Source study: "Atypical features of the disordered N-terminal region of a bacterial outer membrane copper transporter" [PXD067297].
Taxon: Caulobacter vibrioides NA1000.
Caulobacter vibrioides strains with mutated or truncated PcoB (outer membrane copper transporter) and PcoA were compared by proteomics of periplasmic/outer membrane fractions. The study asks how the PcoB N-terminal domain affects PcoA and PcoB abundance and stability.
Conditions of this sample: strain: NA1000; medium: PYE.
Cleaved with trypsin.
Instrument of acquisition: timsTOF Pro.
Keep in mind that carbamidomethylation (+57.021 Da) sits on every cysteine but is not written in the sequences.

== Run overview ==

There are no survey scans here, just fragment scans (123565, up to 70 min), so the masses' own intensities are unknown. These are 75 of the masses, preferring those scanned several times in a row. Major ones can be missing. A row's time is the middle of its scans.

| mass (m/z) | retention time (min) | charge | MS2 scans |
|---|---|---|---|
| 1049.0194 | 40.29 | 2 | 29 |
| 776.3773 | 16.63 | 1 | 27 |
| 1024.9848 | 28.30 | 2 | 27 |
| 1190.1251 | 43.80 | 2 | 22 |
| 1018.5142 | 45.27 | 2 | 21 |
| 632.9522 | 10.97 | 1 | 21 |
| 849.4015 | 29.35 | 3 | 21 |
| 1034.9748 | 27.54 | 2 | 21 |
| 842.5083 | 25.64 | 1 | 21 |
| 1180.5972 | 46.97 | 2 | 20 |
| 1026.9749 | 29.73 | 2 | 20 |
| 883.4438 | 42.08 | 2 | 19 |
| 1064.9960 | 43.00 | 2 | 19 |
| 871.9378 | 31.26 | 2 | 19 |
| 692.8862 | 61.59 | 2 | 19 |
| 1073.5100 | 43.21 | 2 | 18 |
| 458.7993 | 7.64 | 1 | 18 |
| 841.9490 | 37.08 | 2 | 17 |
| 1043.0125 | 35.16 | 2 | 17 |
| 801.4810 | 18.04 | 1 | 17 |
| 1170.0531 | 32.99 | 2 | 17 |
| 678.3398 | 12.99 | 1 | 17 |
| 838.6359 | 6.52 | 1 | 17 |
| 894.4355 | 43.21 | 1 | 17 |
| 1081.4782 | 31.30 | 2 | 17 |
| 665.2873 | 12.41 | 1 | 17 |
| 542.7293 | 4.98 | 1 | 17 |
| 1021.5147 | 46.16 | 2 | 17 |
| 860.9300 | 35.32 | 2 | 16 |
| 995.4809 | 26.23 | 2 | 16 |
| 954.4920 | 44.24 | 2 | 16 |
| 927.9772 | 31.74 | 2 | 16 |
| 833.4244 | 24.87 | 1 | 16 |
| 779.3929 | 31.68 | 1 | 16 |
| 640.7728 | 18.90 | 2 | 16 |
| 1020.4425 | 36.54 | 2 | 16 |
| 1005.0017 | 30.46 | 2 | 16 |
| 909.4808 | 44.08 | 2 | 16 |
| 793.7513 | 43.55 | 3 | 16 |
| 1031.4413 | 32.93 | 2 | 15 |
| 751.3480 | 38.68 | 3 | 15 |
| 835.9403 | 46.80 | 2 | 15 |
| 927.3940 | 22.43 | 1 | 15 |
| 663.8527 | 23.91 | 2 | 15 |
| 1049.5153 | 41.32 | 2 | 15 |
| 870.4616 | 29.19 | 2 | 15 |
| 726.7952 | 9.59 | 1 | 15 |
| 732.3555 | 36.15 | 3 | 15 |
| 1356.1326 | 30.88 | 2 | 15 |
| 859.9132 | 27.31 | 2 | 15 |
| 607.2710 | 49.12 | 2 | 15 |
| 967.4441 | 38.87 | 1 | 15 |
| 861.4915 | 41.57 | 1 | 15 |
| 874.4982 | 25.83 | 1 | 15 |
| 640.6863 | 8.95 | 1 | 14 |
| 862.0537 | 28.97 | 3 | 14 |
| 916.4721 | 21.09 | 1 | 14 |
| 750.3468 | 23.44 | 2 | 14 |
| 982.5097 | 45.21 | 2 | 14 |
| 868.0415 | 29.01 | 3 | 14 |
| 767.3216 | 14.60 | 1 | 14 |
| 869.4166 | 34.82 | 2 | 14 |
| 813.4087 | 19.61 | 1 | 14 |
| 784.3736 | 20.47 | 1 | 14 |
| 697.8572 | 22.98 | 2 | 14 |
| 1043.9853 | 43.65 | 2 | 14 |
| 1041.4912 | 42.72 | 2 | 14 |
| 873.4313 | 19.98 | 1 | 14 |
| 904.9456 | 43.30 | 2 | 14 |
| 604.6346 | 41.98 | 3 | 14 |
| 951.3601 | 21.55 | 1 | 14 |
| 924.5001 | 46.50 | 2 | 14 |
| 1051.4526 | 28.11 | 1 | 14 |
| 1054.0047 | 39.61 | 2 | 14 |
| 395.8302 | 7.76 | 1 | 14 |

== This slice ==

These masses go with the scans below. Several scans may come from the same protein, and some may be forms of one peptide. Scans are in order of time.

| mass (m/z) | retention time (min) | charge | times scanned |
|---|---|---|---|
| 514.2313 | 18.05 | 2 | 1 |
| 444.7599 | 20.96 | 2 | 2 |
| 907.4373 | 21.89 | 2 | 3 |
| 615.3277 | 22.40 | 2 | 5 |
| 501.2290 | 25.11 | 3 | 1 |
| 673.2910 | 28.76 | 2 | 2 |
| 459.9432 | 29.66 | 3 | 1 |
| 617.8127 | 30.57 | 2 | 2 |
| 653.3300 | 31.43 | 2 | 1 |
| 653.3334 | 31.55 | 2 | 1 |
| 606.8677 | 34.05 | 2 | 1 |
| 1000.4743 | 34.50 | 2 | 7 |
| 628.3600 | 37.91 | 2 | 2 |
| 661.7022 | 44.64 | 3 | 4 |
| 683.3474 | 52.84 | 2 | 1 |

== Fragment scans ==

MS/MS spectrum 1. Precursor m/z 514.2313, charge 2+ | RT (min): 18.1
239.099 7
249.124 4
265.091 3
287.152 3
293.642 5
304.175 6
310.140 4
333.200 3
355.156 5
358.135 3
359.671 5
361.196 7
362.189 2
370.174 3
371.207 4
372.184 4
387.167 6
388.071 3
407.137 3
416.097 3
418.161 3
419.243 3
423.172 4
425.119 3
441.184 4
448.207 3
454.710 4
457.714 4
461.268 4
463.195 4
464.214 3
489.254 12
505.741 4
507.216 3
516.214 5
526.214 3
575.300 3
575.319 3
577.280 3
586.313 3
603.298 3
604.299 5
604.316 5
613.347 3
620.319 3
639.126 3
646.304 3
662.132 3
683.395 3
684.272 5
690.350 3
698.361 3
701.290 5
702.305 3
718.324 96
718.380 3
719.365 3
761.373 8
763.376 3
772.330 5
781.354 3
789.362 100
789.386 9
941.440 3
Peaks accounted for: 239.099 y2 | 310.140 y3 | 304.175 b2 | 361.196 b3 | 489.254 b4 | 603.298 b5 | 718.324 b6 | 789.362 b7 | 287.152 b2-NH3 | 293.642 b5-NH3(2+) | 772.330 b7-NH3 | 333.200 a3 | 575.300 a5 | 358.135 QND internal
Plausible peptides:
* RFGQNDAYG, 0.99

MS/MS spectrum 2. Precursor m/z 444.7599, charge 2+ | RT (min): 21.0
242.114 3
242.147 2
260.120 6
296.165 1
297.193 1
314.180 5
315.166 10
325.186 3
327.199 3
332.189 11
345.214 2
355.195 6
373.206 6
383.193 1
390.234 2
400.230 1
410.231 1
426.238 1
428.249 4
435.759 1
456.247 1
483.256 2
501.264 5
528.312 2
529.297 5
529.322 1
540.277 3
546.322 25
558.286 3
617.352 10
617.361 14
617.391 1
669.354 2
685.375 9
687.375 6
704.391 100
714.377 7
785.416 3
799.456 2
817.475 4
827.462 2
Peaks accounted for: 332.189 y3 | 546.322 y5 | 617.361 y6 | 704.391 y7 | 817.475 y8 | 685.375 b7 | 314.180 y3-H2O | 315.166 y3-NH3 | 428.249 y4-NH3 | 528.312 y5-H2O | 529.297 y5-NH3 | 799.456 y8-H2O | 400.230 y8-H2O(2+) | 325.186 b4-H2O | 426.238 b5-H2O | 435.759 precursor-H2O(2+) | 242.147 LQ internal | 373.206 LSAT internal
Plausible peptides:
* ALSATLQGK, 0.99

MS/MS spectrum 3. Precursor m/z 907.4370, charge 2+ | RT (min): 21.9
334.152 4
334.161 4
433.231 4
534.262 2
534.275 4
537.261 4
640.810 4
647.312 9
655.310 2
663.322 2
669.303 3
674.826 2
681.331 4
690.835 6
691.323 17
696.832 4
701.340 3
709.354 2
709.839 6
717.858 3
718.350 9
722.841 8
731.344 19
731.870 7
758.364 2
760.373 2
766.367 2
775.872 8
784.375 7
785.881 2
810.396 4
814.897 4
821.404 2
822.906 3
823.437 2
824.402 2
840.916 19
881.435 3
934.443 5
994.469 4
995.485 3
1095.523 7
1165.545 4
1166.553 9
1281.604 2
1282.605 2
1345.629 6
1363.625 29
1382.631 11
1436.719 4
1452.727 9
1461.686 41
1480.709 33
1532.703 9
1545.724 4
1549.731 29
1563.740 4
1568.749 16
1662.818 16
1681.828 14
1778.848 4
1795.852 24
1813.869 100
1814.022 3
Peaks accounted for: 334.161 y3 | 433.231 y4 | 534.275 y5 | 934.443 y9 | 681.331 b7 | 994.469 b10 | 1095.523 b11 | 1166.553 b12 | 691.323 b14(2+) | 1480.709 b15 | 784.375 b16(2+) | 840.916 b17(2+) | 701.340 y7-H2O | 663.322 b7-H2O | 1363.625 b14-H2O | 1549.731 b16-H2O | 1662.818 b17-H2O | 1813.869 precursor
Plausible peptides:
* AVHTGSQQANTANTVSLD, 0.99

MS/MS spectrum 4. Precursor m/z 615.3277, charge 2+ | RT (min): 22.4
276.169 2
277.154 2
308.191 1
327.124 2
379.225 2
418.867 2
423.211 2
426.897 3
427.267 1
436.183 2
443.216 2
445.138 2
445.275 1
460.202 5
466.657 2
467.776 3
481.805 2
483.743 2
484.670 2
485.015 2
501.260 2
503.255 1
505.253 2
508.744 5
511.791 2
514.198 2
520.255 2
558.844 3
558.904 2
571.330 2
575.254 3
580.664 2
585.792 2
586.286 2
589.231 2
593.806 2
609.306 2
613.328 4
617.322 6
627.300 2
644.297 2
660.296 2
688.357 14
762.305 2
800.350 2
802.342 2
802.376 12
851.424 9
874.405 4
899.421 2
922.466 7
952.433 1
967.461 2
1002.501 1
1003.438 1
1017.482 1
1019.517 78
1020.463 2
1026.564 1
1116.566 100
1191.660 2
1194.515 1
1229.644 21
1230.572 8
Peaks accounted for: 445.275 y4 | 617.322 y6 | 688.357 y7 | 851.424 y8 | 922.466 y9 | 1019.517 y10 | 1116.566 y11 | 308.191 b3 | 613.328 b6 | 427.267 y4-H2O | 1002.501 y10-NH3 | 501.260 y10-H2O(2+) | 1229.644 precursor
Plausible peptides:
* LPPAYAGDQVAK, 0.99

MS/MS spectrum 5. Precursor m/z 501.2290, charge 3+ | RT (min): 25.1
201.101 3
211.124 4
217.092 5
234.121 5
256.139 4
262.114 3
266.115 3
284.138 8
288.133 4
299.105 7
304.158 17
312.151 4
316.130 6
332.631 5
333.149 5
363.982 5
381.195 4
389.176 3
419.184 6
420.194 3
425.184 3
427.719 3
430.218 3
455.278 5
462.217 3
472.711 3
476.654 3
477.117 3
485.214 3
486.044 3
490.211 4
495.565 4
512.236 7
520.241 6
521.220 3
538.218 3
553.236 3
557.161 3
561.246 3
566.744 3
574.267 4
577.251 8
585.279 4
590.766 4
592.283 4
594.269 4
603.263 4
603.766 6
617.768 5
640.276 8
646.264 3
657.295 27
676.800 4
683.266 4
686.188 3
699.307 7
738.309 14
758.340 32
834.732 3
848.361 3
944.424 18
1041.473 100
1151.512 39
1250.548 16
Peaks accounted for: 304.158 y2 | 419.184 y3 | 520.241 y4 | 657.295 y5 | 758.340 y6 | 944.424 y7 | 472.711 y7(2+) | 1041.473 y8 | 585.279 y9(2+) | 262.114 b2 | 640.276 y5-NH3 | 512.236 y8-H2O(2+) | 1151.512 y9-H2O | 316.130 b3-NH3 | 590.766 b10-H2O(2+) | 234.121 a2 | 495.565 precursor-NH3(3+) | 284.138 PW internal | 288.133 WT internal
Plausible peptides:
* NFAQPWTHTDER, 0.99

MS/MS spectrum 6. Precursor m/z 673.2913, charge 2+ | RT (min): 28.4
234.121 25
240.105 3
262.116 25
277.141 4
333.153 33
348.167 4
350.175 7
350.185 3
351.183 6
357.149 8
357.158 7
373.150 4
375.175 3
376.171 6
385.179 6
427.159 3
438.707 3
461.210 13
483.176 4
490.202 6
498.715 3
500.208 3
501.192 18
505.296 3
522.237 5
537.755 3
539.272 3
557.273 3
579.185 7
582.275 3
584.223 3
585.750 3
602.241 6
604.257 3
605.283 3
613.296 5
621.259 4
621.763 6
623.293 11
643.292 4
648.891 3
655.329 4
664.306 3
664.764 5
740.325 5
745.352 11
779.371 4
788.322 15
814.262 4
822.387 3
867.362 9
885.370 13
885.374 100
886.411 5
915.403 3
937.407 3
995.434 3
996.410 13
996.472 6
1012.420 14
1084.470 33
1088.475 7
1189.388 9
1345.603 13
Compared with scan 5, the neutral mass is about 156.10 Da lighter. The peaks in common include scan 5's b2. Shifted by that mass: scan 5's y5 to 501.192 (y4 here), y6 to 602.241 (y5 here), y7 to 788.322 (y6 here), y8 to 885.374 (y7 here).
Peaks accounted for: 501.192 y4 | 602.241 y5 | 788.322 y6 | 885.374 y7 | 1084.470 y9 | 262.116 b2 | 333.153 b3 | 461.210 b4 | 483.176 y4-H2O | 584.223 y5-H2O | 867.362 y7-H2O | 995.434 y8-H2O | 996.410 y8-NH3 | 498.715 y8-NH3(2+) | 234.121 a2 | 623.293 PWTHT internal
Plausible peptides:
* NFAQPWTHTDE, 0.99

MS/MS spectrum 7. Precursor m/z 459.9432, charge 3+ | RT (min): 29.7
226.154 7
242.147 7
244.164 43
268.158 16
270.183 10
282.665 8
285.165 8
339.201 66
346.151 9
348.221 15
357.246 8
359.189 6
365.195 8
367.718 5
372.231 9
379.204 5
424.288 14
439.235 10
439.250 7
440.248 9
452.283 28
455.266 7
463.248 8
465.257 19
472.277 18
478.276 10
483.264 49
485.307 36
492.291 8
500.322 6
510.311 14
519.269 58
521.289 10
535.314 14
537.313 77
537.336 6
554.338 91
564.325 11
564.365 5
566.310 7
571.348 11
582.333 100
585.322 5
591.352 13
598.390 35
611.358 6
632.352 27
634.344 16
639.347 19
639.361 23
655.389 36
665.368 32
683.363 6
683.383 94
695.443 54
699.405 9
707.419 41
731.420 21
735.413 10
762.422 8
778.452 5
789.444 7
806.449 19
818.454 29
Peaks accounted for: 244.164 y2 | 357.246 y3 | 485.307 y5 | 598.390 y6 | 695.443 y7 | 348.221 y7(2+) | 285.165 b3 | 483.264 b5 | 582.333 b6 | 683.383 b7 | 226.154 y2-H2O | 365.195 b4-NH3 | 465.257 b5-H2O | 564.325 b6-H2O | 282.665 b6-H2O(2+) | 665.368 b7-H2O | 762.422 b8-H2O | 455.266 a5 | 554.338 a6 | 655.389 a7 | 242.147 LGA internal | 339.201 PLGA internal | 452.283 PLGAI internal
Plausible peptides:
* GARPTVTPLGAIPK, 0.99

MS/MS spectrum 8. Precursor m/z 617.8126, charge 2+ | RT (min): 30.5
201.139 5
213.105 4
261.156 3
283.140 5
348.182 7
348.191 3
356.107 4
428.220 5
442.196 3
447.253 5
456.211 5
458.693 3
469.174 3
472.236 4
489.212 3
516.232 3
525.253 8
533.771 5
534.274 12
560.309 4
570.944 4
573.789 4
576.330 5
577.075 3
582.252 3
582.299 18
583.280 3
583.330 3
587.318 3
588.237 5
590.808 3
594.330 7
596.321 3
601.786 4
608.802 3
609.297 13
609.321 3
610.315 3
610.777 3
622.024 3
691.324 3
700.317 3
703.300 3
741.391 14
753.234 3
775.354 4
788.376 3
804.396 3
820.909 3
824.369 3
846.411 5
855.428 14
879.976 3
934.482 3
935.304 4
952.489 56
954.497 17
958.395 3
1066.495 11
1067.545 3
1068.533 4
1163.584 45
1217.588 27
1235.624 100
Peaks accounted for: 348.191 y4 | 447.253 y5 | 594.330 y6 | 741.391 y7 | 855.428 y8 | 428.220 y8(2+) | 952.489 y9 | 533.771 y10(2+) | 1163.584 y11 | 582.299 y11(2+) | 283.140 b3 | 788.376 b7 | 934.482 y9-H2O | 525.253 y10-NH3(2+) | 573.789 y11-NH3(2+) | 608.802 precursor-H2O(2+) | 609.297 precursor-NH3(2+)
Plausible peptides:
* APNPNFFVGGSK, 0.99

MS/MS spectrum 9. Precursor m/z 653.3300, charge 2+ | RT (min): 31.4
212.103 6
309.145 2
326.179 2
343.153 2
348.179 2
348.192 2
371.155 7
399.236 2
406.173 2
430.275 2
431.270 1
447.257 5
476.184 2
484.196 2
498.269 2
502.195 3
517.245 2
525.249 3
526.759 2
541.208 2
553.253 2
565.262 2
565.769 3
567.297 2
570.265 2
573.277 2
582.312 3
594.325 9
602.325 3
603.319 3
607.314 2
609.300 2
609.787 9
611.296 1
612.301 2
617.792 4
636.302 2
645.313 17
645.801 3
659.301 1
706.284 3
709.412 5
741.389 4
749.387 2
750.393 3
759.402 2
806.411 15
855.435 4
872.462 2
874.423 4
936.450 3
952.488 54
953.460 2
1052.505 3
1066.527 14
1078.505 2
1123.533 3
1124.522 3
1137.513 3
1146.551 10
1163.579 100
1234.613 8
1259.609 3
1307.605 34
Compared with scan 8, this peptide measures about 71.03 Da heavier. The peaks in common include that scan's y4, y5, y6, y7, y8, y9 and y11.
Peaks accounted for: 348.192 y4 | 447.257 y5 | 594.325 y6 | 741.389 y7 | 855.435 y8 | 952.488 y9 | 1066.527 y10 | 1163.579 y11 | 1234.613 y12 | 565.262 b6 | 525.249 y10-NH3(2+) | 1146.551 y11-NH3 | 609.300 y12-NH3(2+) | 212.103 PN internal | 570.265 PNPNF internal
Plausible peptides:
* AAPNPNFFVGGSK, 0.99

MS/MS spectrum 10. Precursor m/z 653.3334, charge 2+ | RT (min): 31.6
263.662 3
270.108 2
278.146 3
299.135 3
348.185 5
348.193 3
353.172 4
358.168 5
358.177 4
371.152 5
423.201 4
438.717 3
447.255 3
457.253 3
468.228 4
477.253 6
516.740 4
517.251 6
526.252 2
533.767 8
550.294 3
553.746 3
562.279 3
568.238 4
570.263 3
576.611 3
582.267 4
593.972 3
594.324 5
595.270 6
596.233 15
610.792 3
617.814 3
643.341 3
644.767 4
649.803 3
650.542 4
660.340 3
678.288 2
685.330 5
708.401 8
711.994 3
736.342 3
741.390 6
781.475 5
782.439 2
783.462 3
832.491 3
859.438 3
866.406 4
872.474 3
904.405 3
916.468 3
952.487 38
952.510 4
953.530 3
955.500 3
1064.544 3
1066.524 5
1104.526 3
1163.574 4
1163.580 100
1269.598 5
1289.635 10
Same precursor as scan 9 and at about the same time. Recurring here: scan 9's y4, y5, y6, y7, y9, y10 and y11.
Peaks accounted for: 348.185 y4 | 447.255 y5 | 594.324 y6 | 741.390 y7 | 952.487 y9 | 1066.524 y10 | 533.767 y10(2+) | 1163.580 y11 | 617.814 y12(2+) | 468.228 y9-NH3(2+) | 570.263 PNPNF internal
Plausible peptides:
* AAPNPNFFVGGSK, 0.99

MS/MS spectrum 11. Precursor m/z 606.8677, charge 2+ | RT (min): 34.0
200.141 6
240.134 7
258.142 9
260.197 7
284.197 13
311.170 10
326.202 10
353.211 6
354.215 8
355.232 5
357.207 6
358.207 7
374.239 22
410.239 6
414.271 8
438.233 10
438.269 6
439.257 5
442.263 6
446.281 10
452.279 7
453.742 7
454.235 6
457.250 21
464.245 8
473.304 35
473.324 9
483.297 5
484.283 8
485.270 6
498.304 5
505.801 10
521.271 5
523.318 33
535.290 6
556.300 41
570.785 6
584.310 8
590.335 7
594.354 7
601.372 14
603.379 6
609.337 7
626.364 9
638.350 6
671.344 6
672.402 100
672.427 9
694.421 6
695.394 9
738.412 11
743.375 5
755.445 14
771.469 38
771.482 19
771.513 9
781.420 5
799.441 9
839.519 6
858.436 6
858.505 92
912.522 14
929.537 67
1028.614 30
Peaks accounted for: 260.197 y2 | 374.239 y3 | 473.304 y4 | 601.372 y5 | 672.402 y6 | 771.469 y7 | 858.505 y8 | 929.537 y9 | 1028.614 y10 | 284.197 b3 | 355.232 b4 | 442.263 b5 | 357.207 y3-NH3 | 912.522 y9-NH3 | 505.801 y10-H2O(2+) | 523.318 b6-H2O | 594.354 b7-H2O | 414.271 a5 | 240.134 VAS-H2O internal | 258.142 VAS internal
Plausible peptides:
* ALVASVAQVNLK, 0.99

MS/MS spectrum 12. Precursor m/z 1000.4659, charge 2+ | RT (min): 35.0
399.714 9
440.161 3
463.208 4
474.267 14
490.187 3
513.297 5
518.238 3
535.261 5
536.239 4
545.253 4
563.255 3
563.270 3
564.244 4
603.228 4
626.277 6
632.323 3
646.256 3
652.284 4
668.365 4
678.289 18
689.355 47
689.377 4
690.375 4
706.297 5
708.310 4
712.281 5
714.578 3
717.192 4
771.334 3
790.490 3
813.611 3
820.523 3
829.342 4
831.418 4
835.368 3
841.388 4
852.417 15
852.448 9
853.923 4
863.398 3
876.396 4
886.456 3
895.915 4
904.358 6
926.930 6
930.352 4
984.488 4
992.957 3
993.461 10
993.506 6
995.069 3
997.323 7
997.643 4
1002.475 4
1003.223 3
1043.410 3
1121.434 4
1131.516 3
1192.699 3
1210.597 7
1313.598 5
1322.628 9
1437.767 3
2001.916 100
Peaks accounted for: 474.267 y4 | 689.355 y7 | 852.417 y8 | 1322.628 y13 | 876.396 y17(2+) | 926.930 y18(2+) | 563.255 b5 | 678.289 b6 | 545.253 b5-H2O | 535.261 a5
Plausible peptides:
* FTAGWDGGEQVYGSADIAR, 0.90

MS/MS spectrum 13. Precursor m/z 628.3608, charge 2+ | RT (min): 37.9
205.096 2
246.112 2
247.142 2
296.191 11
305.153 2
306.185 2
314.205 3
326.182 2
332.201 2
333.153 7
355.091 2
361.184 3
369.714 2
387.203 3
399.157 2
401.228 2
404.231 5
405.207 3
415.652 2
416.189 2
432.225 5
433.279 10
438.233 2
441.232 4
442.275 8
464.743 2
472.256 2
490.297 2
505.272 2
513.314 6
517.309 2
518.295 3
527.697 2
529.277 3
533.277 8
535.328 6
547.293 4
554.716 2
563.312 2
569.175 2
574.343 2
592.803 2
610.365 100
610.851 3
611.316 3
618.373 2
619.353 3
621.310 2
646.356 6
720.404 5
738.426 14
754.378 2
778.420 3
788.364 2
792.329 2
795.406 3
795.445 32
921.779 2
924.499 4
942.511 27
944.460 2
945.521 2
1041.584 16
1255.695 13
Peaks accounted for: 442.275 y4 | 513.314 y5 | 610.365 y6 | 738.426 y7 | 369.714 y7(2+) | 795.445 y8 | 942.511 y9 | 1041.584 y10 | 314.205 b3 | 518.295 b5 | 646.356 b6 | 778.420 y8-NH3 | 563.312 y11-NH3(2+) | 296.191 b3-H2O | 490.297 a5 | 619.353 precursor-H2O(2+) | 205.096 FG internal | 247.142 VF internal | 333.153 FGQ internal | 432.225 VFGQ internal
Plausible peptides:
* LTVFGQPAPGLR, 0.99

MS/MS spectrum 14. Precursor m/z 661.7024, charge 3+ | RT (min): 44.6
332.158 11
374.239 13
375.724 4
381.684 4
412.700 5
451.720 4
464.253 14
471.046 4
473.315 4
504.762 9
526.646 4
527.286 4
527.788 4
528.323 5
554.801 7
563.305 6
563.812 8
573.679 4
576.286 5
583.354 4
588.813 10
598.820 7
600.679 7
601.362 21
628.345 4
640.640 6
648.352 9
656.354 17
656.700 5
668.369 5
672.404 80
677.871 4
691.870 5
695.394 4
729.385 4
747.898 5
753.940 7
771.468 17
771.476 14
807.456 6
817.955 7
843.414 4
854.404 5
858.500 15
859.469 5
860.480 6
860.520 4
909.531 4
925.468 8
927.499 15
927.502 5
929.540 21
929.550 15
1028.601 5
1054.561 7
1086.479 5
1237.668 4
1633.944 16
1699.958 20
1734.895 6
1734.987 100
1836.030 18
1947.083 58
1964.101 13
Against scan 11, this peptide measures about 770.36 Da heavier. Shared peaks include scan 11's y3, y4, y5, y6, y7, y8, y9 and y10. Shifted by that mass: scan 11's b3 to 1054.561 (b11 here).
Peaks accounted for: 374.239 y3 | 473.315 y4 | 601.362 y5 | 672.404 y6 | 771.476 y7 | 858.500 y8 | 929.540 y9 | 1028.601 y10 | 1633.944 y17 | 1734.987 y18 | 1836.030 y19 | 1054.561 b11 | 527.788 b11(2+) | 563.305 b12(2+) | 656.354 b14(2+) | 691.870 b15(2+) | 695.394 y14-NH3(2+) | 859.469 y18-NH3(2+) | 332.158 b3-H2O | 412.700 b9-H2O(2+) | 563.812 b12(2+) iso1
Plausible peptides:
* FTTGAVGHALVASVAQVNLK, 0.99

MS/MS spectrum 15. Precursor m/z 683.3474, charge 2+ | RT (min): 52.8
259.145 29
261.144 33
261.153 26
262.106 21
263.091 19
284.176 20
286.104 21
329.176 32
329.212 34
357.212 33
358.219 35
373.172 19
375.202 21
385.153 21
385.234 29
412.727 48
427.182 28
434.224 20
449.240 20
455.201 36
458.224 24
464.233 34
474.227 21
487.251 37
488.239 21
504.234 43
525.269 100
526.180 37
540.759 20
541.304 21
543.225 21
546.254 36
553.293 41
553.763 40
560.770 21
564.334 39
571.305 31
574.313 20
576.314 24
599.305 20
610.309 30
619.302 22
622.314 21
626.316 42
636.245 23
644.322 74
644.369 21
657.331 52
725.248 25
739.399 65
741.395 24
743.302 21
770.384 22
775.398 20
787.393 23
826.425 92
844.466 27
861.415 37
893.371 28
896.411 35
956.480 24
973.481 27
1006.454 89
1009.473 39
Peaks accounted for: 262.106 y2 | 1009.473 y9 | 357.212 b4 | 644.322 b7 | 525.269 b6-H2O | 626.316 b7-H2O | 739.399 b8-H2O | 826.425 b9-H2O | 973.481 b10-H2O | 375.202 FLN internal | 449.240 TLSF internal
Plausible peptides:
* SVAVADTLSFLNE, 0.60

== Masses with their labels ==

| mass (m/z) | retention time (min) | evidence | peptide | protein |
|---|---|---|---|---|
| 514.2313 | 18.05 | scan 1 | RFGQNDAYG | TonB-dependent receptor (A0A0H3CAJ6) |
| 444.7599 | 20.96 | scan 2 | ALSATLQGK | TonB-dependent receptor (A0A0H3CAJ6) |
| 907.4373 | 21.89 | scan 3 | AVHTGSQQANTANTVSLD | TonB-dependent receptor (A0A0H3CAJ6) |
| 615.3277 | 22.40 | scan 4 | LPPAYAGDQVAK | TonB-dependent receptor (A0A0H3CAJ6) |
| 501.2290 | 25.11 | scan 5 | NFAQPWTHTDER | TonB-dependent receptor (A0A0H3CAJ6) |
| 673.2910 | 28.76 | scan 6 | NFAQPWTHTDE | TonB-dependent receptor (A0A0H3CAJ6) |
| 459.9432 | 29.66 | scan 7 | GARPTVTPLGAIPK | TonB-dependent receptor (A0A0H3CAJ6) |
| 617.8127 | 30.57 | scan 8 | APNPNFFVGGSK | TonB-dependent receptor (A0A0H3CAJ6) |
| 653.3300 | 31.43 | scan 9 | AAPNPNFFVGGSK | TonB-dependent receptor (A0A0H3CAJ6) |
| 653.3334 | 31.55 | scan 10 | AAPNPNFFVGGSK | TonB-dependent receptor (A0A0H3CAJ6) |
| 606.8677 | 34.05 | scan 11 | ALVASVAQVNLK | TonB-dependent receptor (A0A0H3CAJ6) |
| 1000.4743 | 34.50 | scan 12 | FTAGWDGGEQVYGSADIAR | TonB-dependent receptor (A0A0H3CAJ6) |
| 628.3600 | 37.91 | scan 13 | LTVFGQPAPGLR | TonB-dependent receptor (A0A0H3CAJ6) |
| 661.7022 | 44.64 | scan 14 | FTTGAVGHALVASVAQVNLK | TonB-dependent receptor (A0A0H3CAJ6) |
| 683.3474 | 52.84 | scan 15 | SVAVADTLSFLNE (uncertain) | TonB-dependent receptor (A0A0H3CAJ6), if the peptide is right |

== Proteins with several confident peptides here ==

- Scans 1, 2, 3, 4, 5, 6, 7, 8, 9, 10, 11, 12, 13 and 14: 13 peptides of TonB-dependent receptor (CCNA_03023, A0A0H3CAJ6). These scans cover residues 44-55, 186-213, 263-276, 283-294, 362-381, 405-417, 577-588, 603-611 and 641-658 of its 721 residues. Scan 15 may belong here too.